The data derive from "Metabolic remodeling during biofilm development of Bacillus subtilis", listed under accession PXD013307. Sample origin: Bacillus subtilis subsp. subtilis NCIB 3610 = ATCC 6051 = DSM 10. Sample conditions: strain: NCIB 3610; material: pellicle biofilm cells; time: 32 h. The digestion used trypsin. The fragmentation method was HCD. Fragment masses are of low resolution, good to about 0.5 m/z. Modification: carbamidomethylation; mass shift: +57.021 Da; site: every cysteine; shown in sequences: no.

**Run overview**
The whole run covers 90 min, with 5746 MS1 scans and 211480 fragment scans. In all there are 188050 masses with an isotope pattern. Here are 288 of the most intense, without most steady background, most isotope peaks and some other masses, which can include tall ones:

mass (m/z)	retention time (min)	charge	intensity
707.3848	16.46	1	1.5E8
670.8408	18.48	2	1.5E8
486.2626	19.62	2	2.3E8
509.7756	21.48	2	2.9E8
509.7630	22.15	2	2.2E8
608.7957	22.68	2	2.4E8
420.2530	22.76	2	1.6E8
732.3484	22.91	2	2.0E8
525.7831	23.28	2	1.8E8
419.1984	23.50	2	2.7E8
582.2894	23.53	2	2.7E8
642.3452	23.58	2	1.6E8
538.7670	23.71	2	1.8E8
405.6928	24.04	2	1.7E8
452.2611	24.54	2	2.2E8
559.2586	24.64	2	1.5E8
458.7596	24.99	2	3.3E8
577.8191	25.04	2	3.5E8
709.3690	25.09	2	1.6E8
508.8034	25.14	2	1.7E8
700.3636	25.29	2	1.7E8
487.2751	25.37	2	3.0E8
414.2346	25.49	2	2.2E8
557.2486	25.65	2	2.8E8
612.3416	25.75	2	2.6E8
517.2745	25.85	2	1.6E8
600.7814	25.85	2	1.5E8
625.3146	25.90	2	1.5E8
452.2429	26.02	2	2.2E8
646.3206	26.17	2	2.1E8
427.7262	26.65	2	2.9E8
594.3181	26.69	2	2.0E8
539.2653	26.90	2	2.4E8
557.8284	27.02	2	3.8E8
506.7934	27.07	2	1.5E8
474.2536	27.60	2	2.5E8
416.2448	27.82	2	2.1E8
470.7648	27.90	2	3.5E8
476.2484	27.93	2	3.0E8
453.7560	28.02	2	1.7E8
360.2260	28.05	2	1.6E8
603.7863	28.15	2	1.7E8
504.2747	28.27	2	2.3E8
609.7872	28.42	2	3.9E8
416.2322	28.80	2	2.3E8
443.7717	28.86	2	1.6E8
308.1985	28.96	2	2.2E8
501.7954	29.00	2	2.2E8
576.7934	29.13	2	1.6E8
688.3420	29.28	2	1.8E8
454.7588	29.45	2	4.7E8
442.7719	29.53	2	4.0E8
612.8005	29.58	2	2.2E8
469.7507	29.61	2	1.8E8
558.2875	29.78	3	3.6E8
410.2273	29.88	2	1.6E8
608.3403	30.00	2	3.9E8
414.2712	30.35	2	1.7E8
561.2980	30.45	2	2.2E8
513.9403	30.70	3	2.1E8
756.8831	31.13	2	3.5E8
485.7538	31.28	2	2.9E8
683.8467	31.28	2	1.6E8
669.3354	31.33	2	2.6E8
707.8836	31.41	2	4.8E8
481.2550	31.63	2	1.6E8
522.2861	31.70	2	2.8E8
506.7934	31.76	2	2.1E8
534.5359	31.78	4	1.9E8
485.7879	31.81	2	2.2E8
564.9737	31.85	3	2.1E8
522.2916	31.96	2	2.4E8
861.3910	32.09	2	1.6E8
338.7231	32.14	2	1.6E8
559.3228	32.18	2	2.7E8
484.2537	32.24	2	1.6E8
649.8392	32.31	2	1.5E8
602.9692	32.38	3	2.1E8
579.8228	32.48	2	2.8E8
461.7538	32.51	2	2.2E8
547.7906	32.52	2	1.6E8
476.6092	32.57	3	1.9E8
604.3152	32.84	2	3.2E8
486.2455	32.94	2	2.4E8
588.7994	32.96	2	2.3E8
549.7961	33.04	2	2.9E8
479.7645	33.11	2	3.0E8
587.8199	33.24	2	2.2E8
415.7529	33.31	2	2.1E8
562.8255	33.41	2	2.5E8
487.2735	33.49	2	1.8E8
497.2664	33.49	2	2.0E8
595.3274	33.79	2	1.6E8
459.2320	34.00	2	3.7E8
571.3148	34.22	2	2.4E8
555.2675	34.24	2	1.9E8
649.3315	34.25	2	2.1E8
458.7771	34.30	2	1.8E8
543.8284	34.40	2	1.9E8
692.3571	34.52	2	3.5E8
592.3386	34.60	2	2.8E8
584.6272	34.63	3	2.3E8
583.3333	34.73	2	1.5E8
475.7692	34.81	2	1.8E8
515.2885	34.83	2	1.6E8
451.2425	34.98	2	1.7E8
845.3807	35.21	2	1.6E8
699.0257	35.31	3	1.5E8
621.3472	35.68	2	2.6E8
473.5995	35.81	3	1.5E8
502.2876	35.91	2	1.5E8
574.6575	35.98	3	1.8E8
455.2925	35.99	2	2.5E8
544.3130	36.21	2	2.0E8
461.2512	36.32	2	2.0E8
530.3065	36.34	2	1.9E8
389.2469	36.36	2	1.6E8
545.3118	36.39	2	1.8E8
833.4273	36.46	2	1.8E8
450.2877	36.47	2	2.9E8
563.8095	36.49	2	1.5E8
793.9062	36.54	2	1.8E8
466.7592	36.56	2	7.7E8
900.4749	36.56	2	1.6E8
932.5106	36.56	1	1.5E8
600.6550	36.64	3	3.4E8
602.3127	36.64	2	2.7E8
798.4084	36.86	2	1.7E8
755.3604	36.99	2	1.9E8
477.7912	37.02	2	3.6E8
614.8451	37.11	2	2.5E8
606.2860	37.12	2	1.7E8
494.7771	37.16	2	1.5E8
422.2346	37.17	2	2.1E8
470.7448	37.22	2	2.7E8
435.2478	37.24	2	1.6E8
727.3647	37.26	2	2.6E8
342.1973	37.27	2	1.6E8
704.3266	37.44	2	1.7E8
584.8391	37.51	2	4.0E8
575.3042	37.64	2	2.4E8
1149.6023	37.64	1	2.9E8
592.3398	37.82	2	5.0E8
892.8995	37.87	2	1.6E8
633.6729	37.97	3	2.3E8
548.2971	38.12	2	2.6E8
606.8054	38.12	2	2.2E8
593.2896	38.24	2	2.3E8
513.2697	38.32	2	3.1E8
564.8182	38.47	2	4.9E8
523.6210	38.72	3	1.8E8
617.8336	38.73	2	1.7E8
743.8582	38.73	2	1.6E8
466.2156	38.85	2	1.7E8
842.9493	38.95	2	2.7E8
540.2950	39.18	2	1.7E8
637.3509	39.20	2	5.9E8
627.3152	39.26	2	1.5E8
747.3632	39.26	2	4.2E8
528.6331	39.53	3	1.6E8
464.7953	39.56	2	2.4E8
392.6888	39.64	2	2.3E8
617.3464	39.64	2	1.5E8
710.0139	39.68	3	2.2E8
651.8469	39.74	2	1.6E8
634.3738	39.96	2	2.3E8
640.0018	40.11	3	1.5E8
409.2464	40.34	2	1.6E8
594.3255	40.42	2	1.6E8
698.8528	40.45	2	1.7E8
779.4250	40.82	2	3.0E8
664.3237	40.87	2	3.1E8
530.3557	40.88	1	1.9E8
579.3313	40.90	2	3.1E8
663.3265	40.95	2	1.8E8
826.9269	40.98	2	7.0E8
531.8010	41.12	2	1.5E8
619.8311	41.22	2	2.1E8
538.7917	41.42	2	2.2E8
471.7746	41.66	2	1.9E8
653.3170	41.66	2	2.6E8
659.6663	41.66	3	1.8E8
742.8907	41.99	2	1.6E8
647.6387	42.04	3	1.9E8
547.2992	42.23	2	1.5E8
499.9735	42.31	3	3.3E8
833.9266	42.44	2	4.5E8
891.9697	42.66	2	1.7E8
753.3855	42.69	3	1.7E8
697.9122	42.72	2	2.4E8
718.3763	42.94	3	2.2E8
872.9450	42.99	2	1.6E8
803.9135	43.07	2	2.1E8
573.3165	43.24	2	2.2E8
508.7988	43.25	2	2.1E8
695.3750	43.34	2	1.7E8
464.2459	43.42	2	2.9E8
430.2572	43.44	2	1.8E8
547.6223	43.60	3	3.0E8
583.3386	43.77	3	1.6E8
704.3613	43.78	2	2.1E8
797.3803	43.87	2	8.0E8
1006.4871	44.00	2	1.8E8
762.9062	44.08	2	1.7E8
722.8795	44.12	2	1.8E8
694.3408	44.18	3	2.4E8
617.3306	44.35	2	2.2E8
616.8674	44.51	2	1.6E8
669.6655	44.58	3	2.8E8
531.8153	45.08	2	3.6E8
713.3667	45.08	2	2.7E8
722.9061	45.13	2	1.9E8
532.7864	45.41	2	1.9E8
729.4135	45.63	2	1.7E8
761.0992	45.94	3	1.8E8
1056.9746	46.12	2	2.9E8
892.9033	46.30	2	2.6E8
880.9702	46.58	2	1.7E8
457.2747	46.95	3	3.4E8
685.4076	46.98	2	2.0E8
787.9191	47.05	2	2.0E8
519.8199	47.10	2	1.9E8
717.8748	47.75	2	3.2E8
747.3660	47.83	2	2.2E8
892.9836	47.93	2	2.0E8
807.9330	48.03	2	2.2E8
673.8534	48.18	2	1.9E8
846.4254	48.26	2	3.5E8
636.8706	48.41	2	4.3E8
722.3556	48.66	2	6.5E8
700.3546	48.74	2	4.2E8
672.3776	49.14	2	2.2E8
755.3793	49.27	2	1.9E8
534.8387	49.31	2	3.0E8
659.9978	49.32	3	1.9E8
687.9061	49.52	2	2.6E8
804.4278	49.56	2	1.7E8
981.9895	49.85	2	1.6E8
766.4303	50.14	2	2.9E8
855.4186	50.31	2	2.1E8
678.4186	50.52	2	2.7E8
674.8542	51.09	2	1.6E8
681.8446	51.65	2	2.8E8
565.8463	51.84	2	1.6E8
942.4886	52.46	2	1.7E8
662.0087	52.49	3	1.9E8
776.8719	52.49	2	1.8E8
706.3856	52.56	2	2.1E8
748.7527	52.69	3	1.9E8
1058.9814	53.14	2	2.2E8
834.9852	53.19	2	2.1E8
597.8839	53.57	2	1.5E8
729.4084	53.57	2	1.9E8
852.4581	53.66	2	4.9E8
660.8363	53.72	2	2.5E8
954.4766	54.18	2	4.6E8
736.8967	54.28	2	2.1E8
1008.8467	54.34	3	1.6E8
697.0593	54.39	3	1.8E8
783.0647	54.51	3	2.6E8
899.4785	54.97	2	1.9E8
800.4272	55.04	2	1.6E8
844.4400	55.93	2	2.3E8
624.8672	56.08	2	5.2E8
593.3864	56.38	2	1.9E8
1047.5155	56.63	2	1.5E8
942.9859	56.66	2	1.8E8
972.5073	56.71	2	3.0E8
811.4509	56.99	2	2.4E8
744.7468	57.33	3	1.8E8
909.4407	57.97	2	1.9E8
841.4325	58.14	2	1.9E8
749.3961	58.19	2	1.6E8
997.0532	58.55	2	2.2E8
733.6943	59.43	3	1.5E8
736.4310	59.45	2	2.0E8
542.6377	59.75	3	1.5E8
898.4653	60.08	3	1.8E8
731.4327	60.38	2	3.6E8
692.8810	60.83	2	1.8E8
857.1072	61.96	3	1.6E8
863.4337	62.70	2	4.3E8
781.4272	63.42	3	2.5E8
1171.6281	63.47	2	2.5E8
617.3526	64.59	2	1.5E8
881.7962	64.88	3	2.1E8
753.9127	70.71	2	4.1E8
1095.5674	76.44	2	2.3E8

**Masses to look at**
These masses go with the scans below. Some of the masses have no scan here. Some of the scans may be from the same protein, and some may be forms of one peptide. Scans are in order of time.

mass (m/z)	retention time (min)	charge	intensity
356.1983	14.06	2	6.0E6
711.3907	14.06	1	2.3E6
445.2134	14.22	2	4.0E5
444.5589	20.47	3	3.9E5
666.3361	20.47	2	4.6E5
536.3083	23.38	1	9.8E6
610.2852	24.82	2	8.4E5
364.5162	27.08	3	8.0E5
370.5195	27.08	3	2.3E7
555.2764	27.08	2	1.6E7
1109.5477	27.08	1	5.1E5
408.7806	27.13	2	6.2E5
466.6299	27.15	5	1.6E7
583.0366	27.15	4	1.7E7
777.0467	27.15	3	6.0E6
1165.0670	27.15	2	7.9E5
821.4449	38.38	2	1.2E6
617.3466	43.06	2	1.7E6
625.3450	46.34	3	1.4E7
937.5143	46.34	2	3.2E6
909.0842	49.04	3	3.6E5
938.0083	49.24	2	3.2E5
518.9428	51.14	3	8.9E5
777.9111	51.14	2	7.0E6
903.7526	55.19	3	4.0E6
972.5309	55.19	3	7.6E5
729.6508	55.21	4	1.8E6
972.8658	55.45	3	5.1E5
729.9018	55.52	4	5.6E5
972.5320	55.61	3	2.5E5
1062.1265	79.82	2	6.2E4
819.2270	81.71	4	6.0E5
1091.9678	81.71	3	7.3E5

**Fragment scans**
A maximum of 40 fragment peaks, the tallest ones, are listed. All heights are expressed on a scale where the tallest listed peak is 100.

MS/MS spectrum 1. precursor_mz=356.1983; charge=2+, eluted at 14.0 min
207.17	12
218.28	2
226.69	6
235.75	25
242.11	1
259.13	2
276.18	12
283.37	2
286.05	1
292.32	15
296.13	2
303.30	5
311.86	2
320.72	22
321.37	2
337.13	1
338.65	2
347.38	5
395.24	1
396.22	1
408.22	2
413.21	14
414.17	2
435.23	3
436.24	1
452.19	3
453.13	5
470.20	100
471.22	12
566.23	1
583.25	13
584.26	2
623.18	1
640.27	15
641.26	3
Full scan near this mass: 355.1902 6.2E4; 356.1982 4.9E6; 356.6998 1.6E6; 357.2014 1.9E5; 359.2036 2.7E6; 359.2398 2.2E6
Peptide: AGIGHTR
Match probability: 99%
Annotated peaks:
207.17	12	?
218.28	2	?
226.69	6	?
235.75	25	y4(2+)
242.11	1	?
259.13	2	?
276.18	12	y2
283.37	2	?
286.05	1	?
292.32	15	y5(2+)
296.13	2	?
303.30	5	?
311.86	2	?
320.72	22	y6(2+)
321.37	2	?
337.13	1	?
338.65	2	?
347.38	5	prec-H2O(2+)
395.24	1	?
396.22	1	?
408.22	2	a5
413.21	14	y3
414.17	2	y3+i
435.23	3	?
436.24	1	?
452.19	3	y4-H2O
453.13	5	y4-NH3
470.20	100	y4
471.22	12	y4+i
566.23	1	?
583.25	13	y5
584.26	2	y5+i
623.18	1	?
640.27	15	y6
641.26	3	y6+i

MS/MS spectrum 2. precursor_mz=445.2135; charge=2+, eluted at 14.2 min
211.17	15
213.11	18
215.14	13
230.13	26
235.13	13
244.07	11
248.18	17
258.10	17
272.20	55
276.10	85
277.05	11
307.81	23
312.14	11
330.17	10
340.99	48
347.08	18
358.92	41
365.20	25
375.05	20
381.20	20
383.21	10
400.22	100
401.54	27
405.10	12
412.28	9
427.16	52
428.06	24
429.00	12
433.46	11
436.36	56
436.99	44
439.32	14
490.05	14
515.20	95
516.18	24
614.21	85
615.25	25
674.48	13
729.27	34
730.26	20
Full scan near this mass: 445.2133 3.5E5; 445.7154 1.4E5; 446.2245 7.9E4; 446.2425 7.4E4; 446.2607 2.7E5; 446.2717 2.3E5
Peptide: CDVDKPR
Match probability: 99%
Annotated peaks:
211.17	15	?
213.11	18	?
215.14	13	?
230.13	26	?
235.13	13	?
244.07	11	?
248.18	17	?
258.10	17	y4(2+) or b2-H2O
272.20	55	y2
276.10	85	b2
277.05	11	?
307.81	23	y5(2+)
312.14	11	?
330.17	10	?
340.99	48	?
347.08	18	a3
358.92	41	?
365.20	25	y6(2+)
375.05	20	b3
381.20	20	?
383.21	10	y3-NH3
400.22	100	y3
401.54	27	?
405.10	12	?
412.28	9	?
427.16	52	?
428.06	24	?
429.00	12	?
433.46	11	?
436.36	56	prec-H2O(2+)
436.99	44	?
439.32	14	?
490.05	14	b4
515.20	95	y4
516.18	24	y4+i
614.21	85	y5
615.25	25	y5+i
674.48	13	?
729.27	34	y6
730.26	20	y6+i

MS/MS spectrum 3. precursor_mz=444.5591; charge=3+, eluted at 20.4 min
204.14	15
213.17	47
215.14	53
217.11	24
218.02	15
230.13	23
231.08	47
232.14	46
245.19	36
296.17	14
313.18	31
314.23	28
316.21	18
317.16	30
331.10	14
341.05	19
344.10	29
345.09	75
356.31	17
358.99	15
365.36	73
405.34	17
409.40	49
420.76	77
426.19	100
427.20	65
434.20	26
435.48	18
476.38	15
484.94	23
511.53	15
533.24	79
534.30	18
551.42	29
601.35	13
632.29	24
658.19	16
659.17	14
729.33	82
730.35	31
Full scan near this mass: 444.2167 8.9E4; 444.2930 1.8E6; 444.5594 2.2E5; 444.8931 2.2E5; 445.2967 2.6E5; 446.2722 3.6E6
Peptide: ETDEQPVVMRK
Match probability: 99%
Annotated peaks:
204.14	15	?
213.17	47	?
215.14	53	?
217.11	24	?
218.02	15	?
230.13	23	?
231.08	47	b2
232.14	46	?
245.19	36	?
296.17	14	?
313.18	31	?
314.23	28	?
316.21	18	?
317.16	30	y5(2+)
331.10	14	?
341.05	19	?
344.10	29	?
345.09	75	?
356.31	17	?
358.99	15	?
365.36	73	y6(2+)
405.34	17	?
409.40	49	?
420.76	77	?
426.19	100	?
427.20	65	?
434.20	26	y3
435.48	18	?
476.38	15	?
484.94	23	?
511.53	15	?
533.24	79	y4
534.30	18	y4+i
551.42	29	y9(2+)
601.35	13	?
632.29	24	y5
658.19	16	?
659.17	14	?
729.33	82	y6
730.35	31	y6+i

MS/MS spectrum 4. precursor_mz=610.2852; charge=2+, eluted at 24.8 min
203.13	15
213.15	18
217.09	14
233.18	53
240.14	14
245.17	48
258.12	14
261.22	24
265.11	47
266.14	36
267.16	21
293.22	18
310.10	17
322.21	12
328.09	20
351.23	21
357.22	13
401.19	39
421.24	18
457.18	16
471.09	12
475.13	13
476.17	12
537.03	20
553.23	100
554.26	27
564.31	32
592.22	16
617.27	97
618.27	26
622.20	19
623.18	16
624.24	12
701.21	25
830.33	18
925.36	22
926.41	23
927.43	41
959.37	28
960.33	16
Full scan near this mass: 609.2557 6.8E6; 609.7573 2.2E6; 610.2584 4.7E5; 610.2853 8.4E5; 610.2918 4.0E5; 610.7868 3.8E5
Compared with scan 3, this peptide measures about 112.10 Da lighter. Shifted by that mass: that scan's y3 to 322.21 (y2 here), y4 to 421.24 (y3 here), y6 to 617.27 (y5 here).
Peptide: ETDEQPVVM[Oxidation]R
Match probability: 90%
Annotated peaks:
203.13	15	a2
213.15	18	b2-H2O
217.09	14	?
233.18	53	?
240.14	14	?
245.17	48	?
258.12	14	?
261.22	24	?
265.11	47	?
266.14	36	?
267.16	21	?
293.22	18	?
310.10	17	?
322.21	12	y2
328.09	20	b3-H2O
351.23	21	?
357.22	13	?
401.19	39	?
421.24	18	y3
457.18	16	b4-H2O
471.09	12	?
475.13	13	b4
476.17	12	?
537.03	20	?
553.23	100	?
554.26	27	?
564.31	32	?
592.22	16	?
617.27	97	y5
618.27	26	y5+i
622.20	19	?
623.18	16	?
624.24	12	?
701.21	25	?
830.33	18	?
925.36	22	?
926.41	23	?
927.43	41	?
959.37	28	?
960.33	16	?

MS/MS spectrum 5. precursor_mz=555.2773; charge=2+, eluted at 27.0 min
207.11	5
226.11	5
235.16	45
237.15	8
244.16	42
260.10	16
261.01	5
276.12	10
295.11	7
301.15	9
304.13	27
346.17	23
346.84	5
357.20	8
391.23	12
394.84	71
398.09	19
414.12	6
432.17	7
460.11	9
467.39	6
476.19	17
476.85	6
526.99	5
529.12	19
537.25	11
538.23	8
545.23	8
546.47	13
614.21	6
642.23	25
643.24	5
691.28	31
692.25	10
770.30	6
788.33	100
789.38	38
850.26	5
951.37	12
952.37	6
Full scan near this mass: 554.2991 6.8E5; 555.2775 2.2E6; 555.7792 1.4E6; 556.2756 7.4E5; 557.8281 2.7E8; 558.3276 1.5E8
Peptide: GTYPHYMLK
Match probability: 99%
Annotated peaks:
207.11	5	?
226.11	5	?
235.16	45	?
237.15	8	?
244.16	42	?
260.10	16	y2
261.01	5	?
276.12	10	?
295.11	7	?
301.15	9	?
304.13	27	b3-H2O
346.17	23	y5(2+)
346.84	5	?
357.20	8	?
391.23	12	y3
394.84	71	y6(2+)
398.09	19	?
414.12	6	?
432.17	7	?
460.11	9	?
467.39	6	?
476.19	17	y7(2+)
476.85	6	?
526.99	5	?
529.12	19	?
537.25	11	y4-NH3
538.23	8	?
545.23	8	?
546.47	13	prec-H2O(2+)
614.21	6	?
642.23	25	?
643.24	5	?
691.28	31	y5
692.25	10	y5+i
770.30	6	y6-H2O
788.33	100	y6
789.38	38	y6+i
850.26	5	b7
951.37	12	y7
952.37	6	y7+i

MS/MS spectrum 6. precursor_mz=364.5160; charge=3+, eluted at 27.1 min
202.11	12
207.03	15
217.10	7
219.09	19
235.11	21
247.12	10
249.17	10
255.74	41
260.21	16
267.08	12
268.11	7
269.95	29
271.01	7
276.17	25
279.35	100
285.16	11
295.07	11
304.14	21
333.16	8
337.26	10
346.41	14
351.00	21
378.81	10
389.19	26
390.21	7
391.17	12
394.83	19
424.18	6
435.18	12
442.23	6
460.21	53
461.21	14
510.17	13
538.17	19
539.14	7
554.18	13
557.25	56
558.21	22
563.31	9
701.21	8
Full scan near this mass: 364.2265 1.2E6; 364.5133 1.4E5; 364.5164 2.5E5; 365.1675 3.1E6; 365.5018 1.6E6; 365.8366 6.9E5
Relative to scan 5, this peptide measures about 18.01 Da lighter. Shared peaks include scan 5's y2, y3, y5(2+) and y6(2+).
Peptide: GT[Dehydrated]YPHYMLK
Match probability: 85%
Competing matches: other, 15%
Annotated peaks:
202.11	12	?
207.03	15	?
217.10	7	?
219.09	19	?
235.11	21	?
247.12	10	?
249.17	10	?
255.74	41	?
260.21	16	y2
267.08	12	?
268.11	7	?
269.95	29	b5(2+)
271.01	7	?
276.17	25	a3
279.35	100	?
285.16	11	?
295.07	11	?
304.14	21	b3
333.16	8	?
337.26	10	?
346.41	14	y5(2+)
351.00	21	b6(2+)
378.81	10	?
389.19	26	?
390.21	7	?
391.17	12	y3
394.83	19	y6(2+)
424.18	6	?
435.18	12	?
442.23	6	?
460.21	53	?
461.21	14	?
510.17	13	?
538.17	19	b5
539.14	7	b5+i
554.18	13	y4
557.25	56	?
558.21	22	?
563.31	9	?
701.21	8	b6

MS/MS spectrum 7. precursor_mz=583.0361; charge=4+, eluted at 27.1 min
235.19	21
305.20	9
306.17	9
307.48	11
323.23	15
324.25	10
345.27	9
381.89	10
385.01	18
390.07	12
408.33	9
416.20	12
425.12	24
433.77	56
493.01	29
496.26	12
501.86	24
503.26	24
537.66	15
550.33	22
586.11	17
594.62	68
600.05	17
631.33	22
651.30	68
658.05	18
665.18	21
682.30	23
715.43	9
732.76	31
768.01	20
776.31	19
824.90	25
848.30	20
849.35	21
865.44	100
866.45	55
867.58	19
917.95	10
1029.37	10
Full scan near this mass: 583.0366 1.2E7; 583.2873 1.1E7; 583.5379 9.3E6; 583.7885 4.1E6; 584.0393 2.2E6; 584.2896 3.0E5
Peptide: WATHGEPSYLNAHPHQSALGR
Match probability: 99%
Annotated peaks:
235.19	21	?
305.20	9	?
306.17	9	?
307.48	11	?
323.23	15	?
324.25	10	?
345.27	9	y3
381.89	10	?
385.01	18	?
390.07	12	b7(2+)
408.33	9	?
416.20	12	y4
425.12	24	?
433.77	56	?
493.01	29	?
496.26	12	b4
501.86	24	y9(2+)
503.26	24	y5
537.66	15	y10(2+)
550.33	22	?
586.11	17	?
594.62	68	y11(2+)
600.05	17	?
631.33	22	y6
651.30	68	y12(2+)
658.05	18	?
665.18	21	?
682.30	23	b6
715.43	9	?
732.76	31	b13(2+) or y13(2+)
768.01	20	?
776.31	19	y14(2+)
824.90	25	y15(2+)
848.30	20	?
849.35	21	?
865.44	100	y8
866.45	55	?
867.58	19	?
917.95	10	y17(2+)
1029.37	10	b9

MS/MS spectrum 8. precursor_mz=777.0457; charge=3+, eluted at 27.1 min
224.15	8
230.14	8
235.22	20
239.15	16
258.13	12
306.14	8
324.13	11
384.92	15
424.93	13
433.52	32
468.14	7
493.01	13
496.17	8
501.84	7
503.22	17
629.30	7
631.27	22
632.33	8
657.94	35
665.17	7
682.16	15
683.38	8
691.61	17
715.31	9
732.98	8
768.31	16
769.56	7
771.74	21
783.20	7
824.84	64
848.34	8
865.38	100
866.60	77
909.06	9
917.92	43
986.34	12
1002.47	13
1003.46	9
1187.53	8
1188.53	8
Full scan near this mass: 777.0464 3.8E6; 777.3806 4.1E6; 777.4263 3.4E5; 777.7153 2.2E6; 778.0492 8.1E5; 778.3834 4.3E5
Same neutral mass as scan 7, in a different charge state and at about the same time. The peaks in common include that scan's b4, b6, y5, y6, y8, y9(2+), y15(2+) and y17(2+).
Peptide: WATHGEPSYLNAHPHQSALGR
Match probability: 99%
Annotated peaks:
224.15	8	?
230.14	8	a2
235.22	20	?
239.15	16	?
258.13	12	b2
306.14	8	?
324.13	11	?
384.92	15	y7(2+)
424.93	13	?
433.52	32	b8(2+) or y8(2+)
468.14	7	a4
493.01	13	?
496.17	8	b4
501.84	7	y9(2+)
503.22	17	y5
629.30	7	?
631.27	22	y6
632.33	8	y6+i
657.94	35	y18(3+)
665.17	7	b6-NH3
682.16	15	b6
683.38	8	?
691.61	17	y19(3+)
715.31	9	y20(3+)
732.98	8	b13(2+)
768.31	16	y7
769.56	7	?
771.74	21	?
783.20	7	?
824.84	64	y15(2+)
848.34	8	b8-H2O or y8-NH3
865.38	100	y8
866.60	77	?
909.06	9	?
917.92	43	y17(2+)
986.34	12	y18(2+)
1002.47	13	y9
1003.46	9	y9+i
1187.53	8	y11
1188.53	8	?

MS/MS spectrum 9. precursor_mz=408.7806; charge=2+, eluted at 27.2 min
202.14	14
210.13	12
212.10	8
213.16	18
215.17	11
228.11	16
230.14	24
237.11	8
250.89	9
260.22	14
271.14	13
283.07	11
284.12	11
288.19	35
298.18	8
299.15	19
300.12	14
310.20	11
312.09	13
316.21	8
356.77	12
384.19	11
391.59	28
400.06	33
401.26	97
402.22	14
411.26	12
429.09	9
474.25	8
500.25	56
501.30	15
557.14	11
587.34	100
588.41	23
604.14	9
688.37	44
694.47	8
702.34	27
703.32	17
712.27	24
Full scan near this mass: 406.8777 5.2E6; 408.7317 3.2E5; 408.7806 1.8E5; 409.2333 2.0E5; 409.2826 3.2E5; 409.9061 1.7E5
Peptide: KTLTLLK
Match probability: 95%
Annotated peaks:
202.14	14	a2
210.13	12	?
212.10	8	b2-H2O
213.16	18	b2-NH3
215.17	11	?
228.11	16	?
230.14	24	b2
237.11	8	?
250.89	9	?
260.22	14	y2
271.14	13	?
283.07	11	?
284.12	11	?
288.19	35	?
298.18	8	?
299.15	19	?
300.12	14	?
310.20	11	?
312.09	13	?
316.21	8	?
356.77	12	?
384.19	11	?
391.59	28	?
400.06	33	prec-H2O(2+)
401.26	97	?
402.22	14	?
411.26	12	?
429.09	9	?
474.25	8	y4
500.25	56	?
501.30	15	?
557.14	11	b5
587.34	100	y5
588.41	23	y5+i
604.14	9	?
688.37	44	y6
694.47	8	?
702.34	27	?
703.32	17	?
712.27	24	?

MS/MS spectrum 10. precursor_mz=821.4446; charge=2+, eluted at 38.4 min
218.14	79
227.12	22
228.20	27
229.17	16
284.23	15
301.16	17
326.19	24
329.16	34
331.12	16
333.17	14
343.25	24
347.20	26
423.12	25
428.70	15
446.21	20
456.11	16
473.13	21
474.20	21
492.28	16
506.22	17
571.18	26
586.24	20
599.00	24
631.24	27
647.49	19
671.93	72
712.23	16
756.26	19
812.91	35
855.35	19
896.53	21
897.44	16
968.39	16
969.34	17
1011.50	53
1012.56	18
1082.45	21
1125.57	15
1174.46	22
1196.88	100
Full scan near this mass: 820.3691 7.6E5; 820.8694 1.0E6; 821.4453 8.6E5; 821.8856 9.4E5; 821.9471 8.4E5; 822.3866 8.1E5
Peptide: IADLREVVDANVEAK
Match probability: 99%
Annotated peaks:
218.14	79	y2
227.12	22	?
228.20	27	?
229.17	16	?
284.23	15	?
301.16	17	?
326.19	24	?
329.16	34	y3-H2O
331.12	16	?
333.17	14	?
343.25	24	?
347.20	26	y3
423.12	25	y8(2+)
428.70	15	?
446.21	20	y4
456.11	16	?
473.13	21	?
474.20	21	?
492.28	16	?
506.22	17	b9(2+)
571.18	26	?
586.24	20	?
599.00	24	b11(2+)
631.24	27	y6
647.49	19	?
671.93	72	y12(2+)
712.23	16	?
756.26	19	?
812.91	35	?
855.35	19	?
896.53	21	b8
897.44	16	?
968.39	16	?
969.34	17	?
1011.50	53	b9
1012.56	18	b9+i
1082.45	21	b10
1125.57	15	?
1174.46	22	?
1196.88	100	?

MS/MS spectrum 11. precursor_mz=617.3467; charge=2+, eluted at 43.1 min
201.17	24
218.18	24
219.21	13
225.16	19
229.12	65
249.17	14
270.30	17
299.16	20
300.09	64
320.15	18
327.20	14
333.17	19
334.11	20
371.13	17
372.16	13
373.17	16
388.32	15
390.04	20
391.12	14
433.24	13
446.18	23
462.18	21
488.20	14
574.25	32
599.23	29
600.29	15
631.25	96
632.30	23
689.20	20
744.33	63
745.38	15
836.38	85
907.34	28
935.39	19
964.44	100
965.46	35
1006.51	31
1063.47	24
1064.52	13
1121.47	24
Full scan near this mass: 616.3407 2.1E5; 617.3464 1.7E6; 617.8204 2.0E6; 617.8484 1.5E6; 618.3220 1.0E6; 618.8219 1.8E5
Peptide: GIVGYIGQLDAK
Match probability: 99%
Annotated peaks:
201.17	24	?
218.18	24	y2
219.21	13	?
225.16	19	?
229.12	65	?
249.17	14	?
270.30	17	?
299.16	20	a4
300.09	64	?
320.15	18	?
327.20	14	b4
333.17	19	y3
334.11	20	?
371.13	17	?
372.16	13	?
373.17	16	y7(2+)
388.32	15	?
390.04	20	?
391.12	14	?
433.24	13	?
446.18	23	y4
462.18	21	a5
488.20	14	?
574.25	32	y5
599.23	29	?
600.29	15	?
631.25	96	y6
632.30	23	y6+i
689.20	20	?
744.33	63	y7
745.38	15	y7+i
836.38	85	?
907.34	28	y8
935.39	19	?
964.44	100	y9
965.46	35	y9+i
1006.51	31	?
1063.47	24	y10
1064.52	13	y10+i
1121.47	24	?

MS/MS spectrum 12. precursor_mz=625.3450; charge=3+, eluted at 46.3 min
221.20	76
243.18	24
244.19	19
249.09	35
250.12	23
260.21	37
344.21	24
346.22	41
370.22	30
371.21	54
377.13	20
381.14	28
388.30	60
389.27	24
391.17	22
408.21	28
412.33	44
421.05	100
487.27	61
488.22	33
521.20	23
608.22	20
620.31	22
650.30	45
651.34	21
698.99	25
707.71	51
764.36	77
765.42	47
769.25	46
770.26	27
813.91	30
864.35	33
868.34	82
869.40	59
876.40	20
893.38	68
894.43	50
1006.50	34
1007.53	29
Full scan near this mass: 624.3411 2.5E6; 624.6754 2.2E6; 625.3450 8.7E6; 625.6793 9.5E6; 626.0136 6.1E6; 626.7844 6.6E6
Peptide: FTLVHNGVIENYVQLK
Match probability: 99%
Annotated peaks:
221.20	76	a2
243.18	24	y2-NH3
244.19	19	?
249.09	35	b2
250.12	23	?
260.21	37	y2
344.21	24	b3-H2O
346.22	41	?
370.22	30	y3-H2O
371.21	54	?
377.13	20	?
381.14	28	?
388.30	60	y3
389.27	24	?
391.17	22	?
408.21	28	?
412.33	44	?
421.05	100	?
487.27	61	y4
488.22	33	?
521.20	23	?
608.22	20	?
620.31	22	?
650.30	45	y5
651.34	21	y5+i
698.99	25	?
707.71	51	y12(2+)
764.36	77	y6
765.42	47	y6+i
769.25	46	b7
770.26	27	b7+i
813.91	30	y14(2+)
864.35	33	b15(2+) or y15(2+)
868.34	82	b8
869.40	59	?
876.40	20	y7-NH3
893.38	68	y7
894.43	50	y7+i
1006.50	34	y8
1007.53	29	?

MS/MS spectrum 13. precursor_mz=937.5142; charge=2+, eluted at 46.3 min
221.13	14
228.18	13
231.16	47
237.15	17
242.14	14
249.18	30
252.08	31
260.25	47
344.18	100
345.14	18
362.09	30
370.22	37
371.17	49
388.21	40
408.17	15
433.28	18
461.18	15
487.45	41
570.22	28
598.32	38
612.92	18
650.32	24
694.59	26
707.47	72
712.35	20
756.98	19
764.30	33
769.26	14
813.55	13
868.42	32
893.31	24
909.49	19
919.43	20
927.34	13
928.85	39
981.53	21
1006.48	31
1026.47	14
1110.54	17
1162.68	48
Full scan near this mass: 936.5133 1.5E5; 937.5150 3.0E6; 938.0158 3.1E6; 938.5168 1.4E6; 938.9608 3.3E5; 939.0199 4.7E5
Same neutral mass as scan 12, in a different charge state and at about the same time. Recurring here: scan 12's y3, y4, y5, y6, y7, y8, y12(2+) and y14(2+).
Peptide: FTLVHNGVIENYVQLK
Match probability: 99%
Annotated peaks:
221.13	14	a2
228.18	13	?
231.16	47	b2-H2O
237.15	17	?
242.14	14	y2-H2O
249.18	30	b2
252.08	31	?
260.25	47	y2
344.18	100	b3-H2O
345.14	18	?
362.09	30	b3
370.22	37	y3-H2O
371.17	49	?
388.21	40	y3
408.17	15	?
433.28	18	a4
461.18	15	b4
487.45	41	y4
570.22	28	a5
598.32	38	b5
612.92	18	b11(2+)
650.32	24	y5
694.59	26	b12(2+) or b6-H2O
707.47	72	y12(2+)
712.35	20	b6
756.98	19	y13(2+)
764.30	33	y6
769.26	14	b7
813.55	13	y14(2+)
868.42	32	b8
893.31	24	y7
909.49	19	?
919.43	20	?
927.34	13	?
928.85	39	prec-H2O(2+)
981.53	21	b9
1006.48	31	y8
1026.47	14	?
1110.54	17	b10
1162.68	48	y10

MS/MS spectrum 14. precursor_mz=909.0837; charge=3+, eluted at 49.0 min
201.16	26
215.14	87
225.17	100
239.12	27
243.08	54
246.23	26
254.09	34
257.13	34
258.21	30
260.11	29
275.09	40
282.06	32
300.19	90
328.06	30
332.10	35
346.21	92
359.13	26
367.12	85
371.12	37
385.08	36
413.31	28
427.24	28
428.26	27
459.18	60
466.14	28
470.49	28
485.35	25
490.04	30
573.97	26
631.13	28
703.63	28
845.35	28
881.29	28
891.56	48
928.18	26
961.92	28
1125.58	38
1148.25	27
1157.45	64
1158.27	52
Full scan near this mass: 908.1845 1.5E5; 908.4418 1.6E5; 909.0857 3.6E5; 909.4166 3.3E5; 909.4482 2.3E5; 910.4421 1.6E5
Peptide: ELGIAANAMEALCDQKDEM[Oxidation]EMIAR
Match probability: 70%
Competing matches: ELGIAANAM[Oxidation]EALCDQKDEMEMIAR, 15%; ELGIAANAMEALCDQKDEMEM[Oxidation]IAR, 5%
These differ only in where the modification sits.
Annotated peaks, assuming the first:
201.16	26	?
215.14	87	a2
225.17	100	b2-H2O
239.12	27	?
243.08	54	b2
246.23	26	y2
254.09	34	?
257.13	34	?
258.21	30	?
260.11	29	?
275.09	40	?
282.06	32	b3-H2O
300.19	90	b3
328.06	30	?
332.10	35	?
346.21	92	?
359.13	26	y3
367.12	85	?
371.12	37	?
385.08	36	?
413.31	28	b4
427.24	28	?
428.26	27	?
459.18	60	?
466.14	28	b5-H2O
470.49	28	?
485.35	25	?
490.04	30	y4
573.97	26	?
631.13	28	?
703.63	28	?
845.35	28	?
881.29	28	?
891.56	48	?
928.18	26	y15(2+)
961.92	28	?
1125.58	38	?
1148.25	27	y20-H2O(2+)
1157.45	64	y20(2+)
1158.27	52	?

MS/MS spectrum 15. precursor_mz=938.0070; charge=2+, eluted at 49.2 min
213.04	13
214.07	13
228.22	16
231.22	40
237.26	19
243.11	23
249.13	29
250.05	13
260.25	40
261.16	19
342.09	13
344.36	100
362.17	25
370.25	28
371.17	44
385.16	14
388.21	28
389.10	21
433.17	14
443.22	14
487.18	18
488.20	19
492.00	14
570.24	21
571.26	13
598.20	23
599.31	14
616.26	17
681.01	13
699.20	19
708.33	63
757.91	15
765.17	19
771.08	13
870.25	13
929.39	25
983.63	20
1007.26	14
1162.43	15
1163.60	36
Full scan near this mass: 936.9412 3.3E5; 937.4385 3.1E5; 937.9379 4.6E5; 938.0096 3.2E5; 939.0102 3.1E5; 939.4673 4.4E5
Compared with scan 13, the neutral mass is about 0.99 Da heavier. Recurring here: that scan's b2, b3, b5, y2, y3 and y4.
Peptide: FTLVHNGVIEN[Deamidated]YVQLK
Match probability: 55%
Competing matches: FTLVHNGVIENYVQ[Deamidated]LK, 5%; other, 40%
These differ only in where the modification sits.
Annotated peaks, assuming the first:
213.04	13	?
214.07	13	?
228.22	16	?
231.22	40	b2-H2O
237.26	19	?
243.11	23	y2-NH3
249.13	29	b2
250.05	13	?
260.25	40	y2
261.16	19	?
342.09	13	?
344.36	100	b3-H2O
362.17	25	b3
370.25	28	y3-H2O
371.17	44	y3-NH3
385.16	14	?
388.21	28	y3
389.10	21	?
433.17	14	a4
443.22	14	b4-H2O
487.18	18	y4
488.20	19	?
492.00	14	?
570.24	21	a5
571.26	13	?
598.20	23	b5
599.31	14	?
616.26	17	?
681.01	13	?
699.20	19	?
708.33	63	y12(2+)
757.91	15	?
765.17	19	y6
771.08	13	?
870.25	13	?
929.39	25	?
983.63	20	?
1007.26	14	y8
1162.43	15	?
1163.60	36	y10

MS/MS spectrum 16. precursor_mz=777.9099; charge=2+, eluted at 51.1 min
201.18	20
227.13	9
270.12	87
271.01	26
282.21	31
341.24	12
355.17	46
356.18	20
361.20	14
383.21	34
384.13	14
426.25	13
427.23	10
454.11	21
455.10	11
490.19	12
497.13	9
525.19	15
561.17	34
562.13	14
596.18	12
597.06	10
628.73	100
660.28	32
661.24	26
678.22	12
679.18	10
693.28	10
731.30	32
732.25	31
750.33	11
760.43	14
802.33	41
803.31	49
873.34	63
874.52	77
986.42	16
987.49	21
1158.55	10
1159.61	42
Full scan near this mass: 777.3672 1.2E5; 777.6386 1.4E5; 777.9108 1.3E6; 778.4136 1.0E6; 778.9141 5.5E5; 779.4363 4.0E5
Peptide: LSVPGDIAAAVAEADR
Match probability: 99%
Annotated peaks:
201.18	20	b2
227.13	9	?
270.12	87	?
271.01	26	?
282.21	31	?
341.24	12	?
355.17	46	?
356.18	20	?
361.20	14	y3
383.21	34	?
384.13	14	?
426.25	13	a5
427.23	10	?
454.11	21	b5
455.10	11	?
490.19	12	y4
497.13	9	?
525.19	15	?
561.17	34	y5
562.13	14	y5+i
596.18	12	?
597.06	10	?
628.73	100	y13(2+)
660.28	32	y6
661.24	26	?
678.22	12	?
679.18	10	?
693.28	10	?
731.30	32	y7
732.25	31	?
750.33	11	?
760.43	14	?
802.33	41	y8
803.31	49	?
873.34	63	y9
874.52	77	?
986.42	16	y10
987.49	21	?
1158.55	10	y12
1159.61	42	?

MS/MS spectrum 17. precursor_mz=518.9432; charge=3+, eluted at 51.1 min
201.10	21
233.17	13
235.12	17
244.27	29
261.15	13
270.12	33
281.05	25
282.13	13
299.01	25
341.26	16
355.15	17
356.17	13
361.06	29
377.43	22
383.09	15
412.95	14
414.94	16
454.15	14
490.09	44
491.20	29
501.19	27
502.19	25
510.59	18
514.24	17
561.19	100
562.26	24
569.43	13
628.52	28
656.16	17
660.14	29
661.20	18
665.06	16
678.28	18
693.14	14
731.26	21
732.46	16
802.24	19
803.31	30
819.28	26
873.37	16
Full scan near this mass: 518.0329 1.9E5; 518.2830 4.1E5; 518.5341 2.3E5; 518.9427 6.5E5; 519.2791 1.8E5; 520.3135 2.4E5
Same neutral mass as scan 16, in a different charge state and at about the same time. Shared peaks include scan 16's y3, y4, y5, y6, y7, y8, y9 and y13(2+).
Peptide: LSVPGDIAAAVAEADR
Match probability: 99%
Annotated peaks:
201.10	21	b2
233.17	13	?
235.12	17	?
244.27	29	?
261.15	13	?
270.12	33	?
281.05	25	y5(2+)
282.13	13	?
299.01	25	?
341.26	16	?
355.15	17	?
356.17	13	?
361.06	29	y3
377.43	22	b8(2+)
383.09	15	?
412.95	14	b9(2+)
414.94	16	?
454.15	14	b5
490.09	44	y4
491.20	29	?
501.19	27	?
502.19	25	?
510.59	18	?
514.24	17	?
561.19	100	y5
562.26	24	y5+i
569.43	13	?
628.52	28	y13(2+)
656.16	17	?
660.14	29	y6
661.20	18	?
665.06	16	?
678.28	18	y14(2+)
693.14	14	?
731.26	21	y7
732.46	16	?
802.24	19	y8
803.31	30	?
819.28	26	?
873.37	16	y9

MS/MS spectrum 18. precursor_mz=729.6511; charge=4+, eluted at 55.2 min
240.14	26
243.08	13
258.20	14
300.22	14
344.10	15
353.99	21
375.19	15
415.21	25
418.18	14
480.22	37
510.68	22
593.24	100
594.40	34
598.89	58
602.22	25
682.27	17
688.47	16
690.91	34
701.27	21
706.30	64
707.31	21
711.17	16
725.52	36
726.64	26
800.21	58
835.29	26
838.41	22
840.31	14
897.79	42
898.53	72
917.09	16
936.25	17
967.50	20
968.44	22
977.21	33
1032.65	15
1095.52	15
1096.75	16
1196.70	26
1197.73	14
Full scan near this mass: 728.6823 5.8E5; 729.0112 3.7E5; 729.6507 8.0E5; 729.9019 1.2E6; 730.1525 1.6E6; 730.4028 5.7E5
Peptide: HGTIALIEQGTPVFALATQEHVNLSIR
Match probability: 99%
Annotated peaks:
240.14	26	?
243.08	13	?
258.20	14	?
300.22	14	?
344.10	15	?
353.99	21	b7(2+)
375.19	15	y3
415.21	25	?
418.18	14	b8(2+)
480.22	37	b5
510.68	22	b10(2+)
593.24	100	b6
594.40	34	b6+i
598.89	58	y10(2+) or y16(3+)
602.22	25	y5
682.27	17	?
688.47	16	b7-H2O or y19-H2O(3+)
690.91	34	y12(2+)
701.27	21	y6
706.30	64	b7
707.31	21	b7+i
711.17	16	?
725.52	36	?
726.64	26	?
800.21	58	y14(2+)
835.29	26	b8
838.41	22	y7
840.31	14	?
897.79	42	y16(2+)
898.53	72	?
917.09	16	?
936.25	17	?
967.50	20	y8
968.44	22	?
977.21	33	y18(2+)
1032.65	15	?
1095.52	15	y9
1096.75	16	?
1196.70	26	y10
1197.73	14	y10+i

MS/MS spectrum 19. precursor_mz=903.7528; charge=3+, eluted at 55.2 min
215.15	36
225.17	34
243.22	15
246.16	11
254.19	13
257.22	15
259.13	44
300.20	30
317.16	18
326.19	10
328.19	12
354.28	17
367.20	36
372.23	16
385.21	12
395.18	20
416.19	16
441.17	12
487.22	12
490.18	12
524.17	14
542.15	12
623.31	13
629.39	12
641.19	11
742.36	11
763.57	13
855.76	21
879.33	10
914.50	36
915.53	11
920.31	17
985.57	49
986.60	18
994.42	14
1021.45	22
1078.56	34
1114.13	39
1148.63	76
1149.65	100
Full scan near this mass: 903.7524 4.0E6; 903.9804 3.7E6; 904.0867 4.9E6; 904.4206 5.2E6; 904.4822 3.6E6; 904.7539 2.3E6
Peptide: ELGIAANAMEALCDQKDEMEMIAR
Match probability: 90%
Annotated peaks:
215.15	36	a2
225.17	34	b2-H2O
243.22	15	b2
246.16	11	y2
254.19	13	?
257.22	15	?
259.13	44	?
300.20	30	b3
317.16	18	?
326.19	10	?
328.19	12	?
354.28	17	?
367.20	36	?
372.23	16	?
385.21	12	a4
395.18	20	b4-H2O
416.19	16	?
441.17	12	?
487.22	12	?
490.18	12	y4
524.17	14	?
542.15	12	?
623.31	13	?
629.39	12	?
641.19	11	?
742.36	11	?
763.57	13	y12(2+)
855.76	21	y14(2+)
879.33	10	y7
914.50	36	?
915.53	11	?
920.31	17	y15(2+)
985.57	49	y16(2+)
986.60	18	?
994.42	14	y8
1021.45	22	?
1078.56	34	?
1114.13	39	?
1148.63	76	?
1149.65	100	?

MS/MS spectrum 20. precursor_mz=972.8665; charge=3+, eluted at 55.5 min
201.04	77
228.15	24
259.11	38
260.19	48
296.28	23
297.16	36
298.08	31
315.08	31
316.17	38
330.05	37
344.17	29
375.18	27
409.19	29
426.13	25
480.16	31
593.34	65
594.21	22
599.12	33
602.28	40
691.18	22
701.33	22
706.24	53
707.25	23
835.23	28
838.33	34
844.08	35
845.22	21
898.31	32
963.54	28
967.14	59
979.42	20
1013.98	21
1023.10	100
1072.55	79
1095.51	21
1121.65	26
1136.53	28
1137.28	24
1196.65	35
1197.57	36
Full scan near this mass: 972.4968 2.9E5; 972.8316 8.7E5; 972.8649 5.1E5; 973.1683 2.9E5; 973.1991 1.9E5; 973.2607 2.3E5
Peptide: HGTIALIEQGTPVFALATQEHVNLSIR picked at isotope +1
Match probability: 90%
Annotated peaks:
201.04	77	?
228.15	24	?
259.11	38	?
260.19	48	?
296.28	23	b3
297.16	36	b6(2+)
298.08	31	?
315.08	31	?
316.17	38	?
330.05	37	?
344.17	29	?
375.18	27	y3
409.19	29	b4
426.13	25	?
480.16	31	b5
593.34	65	b6
594.21	22	b6+i
599.12	33	y16(3+) or y10(2+)
602.28	40	y5
691.18	22	y12(2+)
701.33	22	y6
706.24	53	b7
707.25	23	b7+i
835.23	28	b8
838.33	34	y7
844.08	35	?
845.22	21	?
898.31	32	y16(2+)
963.54	28	b9
967.14	59	?
979.42	20	?
1013.98	21	?
1023.10	100	?
1072.55	79	?
1095.51	21	y9
1121.65	26	b11
1136.53	28	?
1137.28	24	?
1196.65	35	y10
1197.57	36	?

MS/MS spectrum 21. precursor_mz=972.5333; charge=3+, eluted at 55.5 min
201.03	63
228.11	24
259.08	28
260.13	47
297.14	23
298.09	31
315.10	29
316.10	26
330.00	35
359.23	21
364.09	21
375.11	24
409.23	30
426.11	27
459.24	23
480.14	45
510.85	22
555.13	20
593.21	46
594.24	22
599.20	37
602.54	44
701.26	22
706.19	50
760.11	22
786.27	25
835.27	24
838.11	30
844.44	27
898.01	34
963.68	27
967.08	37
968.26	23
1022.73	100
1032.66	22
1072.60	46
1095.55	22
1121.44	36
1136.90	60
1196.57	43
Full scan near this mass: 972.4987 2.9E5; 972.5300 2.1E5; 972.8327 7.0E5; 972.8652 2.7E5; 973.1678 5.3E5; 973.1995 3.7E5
The same neutral mass as scan 18, in a different charge state and at about the same time. The peaks in common include that scan's b10(2+), y3, y5, y6, y7, y9, y10 and y16(2+).
Peptide: HGTIALIEQGTPVFALATQEHVNLSIR
Match probability: 99%
Annotated peaks:
201.03	63	?
228.11	24	?
259.08	28	?
260.13	47	?
297.14	23	b6(2+)
298.09	31	?
315.10	29	?
316.10	26	?
330.00	35	?
359.23	21	?
364.09	21	?
375.11	24	y3
409.23	30	b4
426.11	27	?
459.24	23	?
480.14	45	b5
510.85	22	b10(2+)
555.13	20	?
593.21	46	b6
594.24	22	b6+i
599.20	37	y16(3+) or y10(2+)
602.54	44	y5
701.26	22	y6
706.19	50	b7
760.11	22	?
786.27	25	?
835.27	24	b8
838.11	30	y7
844.44	27	?
898.01	34	y16(2+)
963.68	27	?
967.08	37	?
968.26	23	?
1022.73	100	?
1032.66	22	?
1072.60	46	?
1095.55	22	y9
1121.44	36	b11
1136.90	60	?
1196.57	43	y10

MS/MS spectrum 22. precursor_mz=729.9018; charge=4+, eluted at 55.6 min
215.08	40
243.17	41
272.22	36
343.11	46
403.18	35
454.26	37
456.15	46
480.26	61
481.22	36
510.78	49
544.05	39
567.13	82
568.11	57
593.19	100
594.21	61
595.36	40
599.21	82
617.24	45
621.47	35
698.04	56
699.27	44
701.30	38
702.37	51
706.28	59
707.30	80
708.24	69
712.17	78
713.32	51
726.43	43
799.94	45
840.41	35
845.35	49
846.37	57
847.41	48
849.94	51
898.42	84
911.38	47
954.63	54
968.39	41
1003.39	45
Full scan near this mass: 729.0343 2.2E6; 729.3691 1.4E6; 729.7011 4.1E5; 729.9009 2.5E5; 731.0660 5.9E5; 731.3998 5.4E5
Peptide: HGTIALIEQGTPVFALATQEHVNLSIR picked at isotope +1
Match probability: 60%
Competing matches: HGTIALIEEGTPVFALATQEHVNLSIR, 25%
More than one peptide fits the precursor and some of the fragments.
Annotated peaks, assuming the first:
215.08	40	?
243.17	41	?
272.22	36	?
343.11	46	?
403.18	35	?
454.26	37	?
456.15	46	?
480.26	61	b5
481.22	36	?
510.78	49	b10(2+)
544.05	39	?
567.13	82	?
568.11	57	?
593.19	100	b6
594.21	61	?
595.36	40	?
599.21	82	?
617.24	45	?
621.47	35	?
698.04	56	?
699.27	44	?
701.30	38	y6
702.37	51	?
706.28	59	b7
707.30	80	?
708.24	69	?
712.17	78	?
713.32	51	?
726.43	43	y13(2+)
799.94	45	y14(2+)
840.41	35	?
845.35	49	?
846.37	57	?
847.41	48	?
849.94	51	y15(2+)
898.42	84	y16(2+)
911.38	47	b18(2+)
954.63	54	?
968.39	41	?
1003.39	45	?

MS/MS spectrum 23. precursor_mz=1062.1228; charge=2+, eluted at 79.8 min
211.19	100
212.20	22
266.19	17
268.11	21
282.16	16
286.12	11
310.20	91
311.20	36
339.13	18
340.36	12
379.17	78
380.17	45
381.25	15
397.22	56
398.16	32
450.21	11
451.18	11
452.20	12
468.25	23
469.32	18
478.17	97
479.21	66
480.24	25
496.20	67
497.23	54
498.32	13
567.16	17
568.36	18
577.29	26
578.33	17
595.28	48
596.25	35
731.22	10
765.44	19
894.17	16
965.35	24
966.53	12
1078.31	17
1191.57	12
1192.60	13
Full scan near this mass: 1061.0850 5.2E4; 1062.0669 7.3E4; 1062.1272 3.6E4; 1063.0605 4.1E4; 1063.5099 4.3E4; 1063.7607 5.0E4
Peptide: PLVSVVPLQLIAYYAALHR
Match probability: 70%
Competing matches: other, 30%
Annotated peaks:
211.19	100	b2
212.20	22	?
266.19	17	?
268.11	21	?
282.16	16	a3
286.12	11	?
310.20	91	b3
311.20	36	?
339.13	18	?
340.36	12	?
379.17	78	b4-H2O
380.17	45	?
381.25	15	?
397.22	56	b4
398.16	32	?
450.21	11	?
451.18	11	?
452.20	12	?
468.25	23	a5
469.32	18	?
478.17	97	y4-H2O or b5-H2O
479.21	66	?
480.24	25	?
496.20	67	y4
497.23	54	?
498.32	13	?
567.16	17	y5
568.36	18	?
577.29	26	b6-H2O
578.33	17	?
595.28	48	b6
596.25	35	?
731.22	10	?
765.44	19	?
894.17	16	?
965.35	24	?
966.53	12	?
1078.31	17	?
1191.57	12	?
1192.60	13	?

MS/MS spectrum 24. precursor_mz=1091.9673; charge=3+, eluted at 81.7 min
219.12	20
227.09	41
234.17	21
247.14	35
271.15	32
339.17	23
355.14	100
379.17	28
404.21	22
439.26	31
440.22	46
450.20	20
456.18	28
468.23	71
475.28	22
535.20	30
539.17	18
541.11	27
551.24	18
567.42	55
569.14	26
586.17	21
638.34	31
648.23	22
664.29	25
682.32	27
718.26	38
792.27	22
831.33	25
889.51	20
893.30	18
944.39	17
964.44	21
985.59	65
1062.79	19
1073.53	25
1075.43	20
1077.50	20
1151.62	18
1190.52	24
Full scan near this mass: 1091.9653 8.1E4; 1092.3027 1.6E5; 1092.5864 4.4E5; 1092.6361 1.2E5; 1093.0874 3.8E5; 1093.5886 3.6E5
Peptide: FVLPEVNPALAPLVSVVPLQLIAYYAALHR
Match probability: 90%
Annotated peaks:
219.12	20	a2
227.09	41	?
234.17	21	?
247.14	35	b2
271.15	32	?
339.17	23	?
355.14	100	?
379.17	28	?
404.21	22	?
439.26	31	b4-H2O
440.22	46	?
450.20	20	?
456.18	28	?
468.23	71	?
475.28	22	?
535.20	30	?
539.17	18	?
541.11	27	?
551.24	18	?
567.42	55	y5
569.14	26	?
586.17	21	b5
638.34	31	y17(3+)
648.23	22	?
664.29	25	?
682.32	27	?
718.26	38	?
792.27	22	?
831.33	25	?
889.51	20	?
893.30	18	y7
944.39	17	?
964.44	21	y8
985.59	65	?
1062.79	19	?
1073.53	25	?
1075.43	20	?
1077.50	20	y9
1151.62	18	b11
1190.52	24	y10

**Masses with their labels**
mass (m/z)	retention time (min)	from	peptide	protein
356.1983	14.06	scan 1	AGIGHTR	glmS
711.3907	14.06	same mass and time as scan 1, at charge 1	AGIGHTR	glmS
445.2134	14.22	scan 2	CDVDKPR	glmS
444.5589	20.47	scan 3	ETDEQPVVMRK	glmS
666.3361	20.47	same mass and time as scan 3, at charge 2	ETDEQPVVMRK	glmS
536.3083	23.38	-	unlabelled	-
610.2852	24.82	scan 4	ETDEQPVVM[Oxidation]R	glmS
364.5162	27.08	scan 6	GT[Dehydrated]YPHYMLK	glmS
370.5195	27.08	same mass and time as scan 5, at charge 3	GTYPHYMLK	glmS
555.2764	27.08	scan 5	GTYPHYMLK	glmS
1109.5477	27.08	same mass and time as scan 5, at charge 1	GTYPHYMLK	glmS
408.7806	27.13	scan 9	KTLTLLK	glmS
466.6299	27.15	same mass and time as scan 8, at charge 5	WATHGEPSYLNAHPHQSALGR	glmS
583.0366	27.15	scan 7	WATHGEPSYLNAHPHQSALGR	glmS
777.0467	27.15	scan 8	WATHGEPSYLNAHPHQSALGR	glmS
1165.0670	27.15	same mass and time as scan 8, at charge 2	WATHGEPSYLNAHPHQSALGR	glmS
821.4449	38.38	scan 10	IADLREVVDANVEAK	glmS
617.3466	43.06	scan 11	GIVGYIGQLDAK	glmS
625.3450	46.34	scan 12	FTLVHNGVIENYVQLK	glmS
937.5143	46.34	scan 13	FTLVHNGVIENYVQLK	glmS
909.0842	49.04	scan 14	ELGIAANAMEALCDQKDEM[Oxidation]EMIAR (site uncertain)	glmS
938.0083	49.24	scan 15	FTLVHNGVIEN[Deamidated]YVQLK (uncertain)	glmS, if the peptide is right
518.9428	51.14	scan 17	LSVPGDIAAAVAEADR	glmS
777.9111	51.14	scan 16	LSVPGDIAAAVAEADR	glmS
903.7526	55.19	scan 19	ELGIAANAMEALCDQKDEMEMIAR	glmS
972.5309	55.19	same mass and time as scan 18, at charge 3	HGTIALIEQGTPVFALATQEHVNLSIR	glmS
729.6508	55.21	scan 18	HGTIALIEQGTPVFALATQEHVNLSIR	glmS
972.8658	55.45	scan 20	HGTIALIEQGTPVFALATQEHVNLSIR picked at isotope +1	glmS
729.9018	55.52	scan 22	HGTIALIEQGTPVFALATQEHVNLSIR picked at isotope +1 (uncertain)	glmS, if the peptide is right
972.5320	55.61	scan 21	HGTIALIEQGTPVFALATQEHVNLSIR	glmS
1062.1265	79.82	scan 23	PLVSVVPLQLIAYYAALHR (uncertain)	glmS, if the peptide is right
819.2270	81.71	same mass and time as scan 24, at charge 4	FVLPEVNPALAPLVSVVPLQLIAYYAALHR	glmS
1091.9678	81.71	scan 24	FVLPEVNPALAPLVSVVPLQLIAYYAALHR	glmS

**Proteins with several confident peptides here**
- Scans 1, 2, 3, 4, 5, 6, 7, 8, 9, 10, 11, 12, 13, 14, 16, 17, 18, 19, 20, 21 and 24: 14 peptides of Glutamine--fructose-6-phosphate aminotransferase [isomerizing] (glmS, P0CI73). These scans cover residues 3-14, 51-109, 147-153, 246-265, 277-292, 431-454, 500-526, 554-583 and 585-591 of its 600 residues. Scans 15, 22 and 23 may belong here too.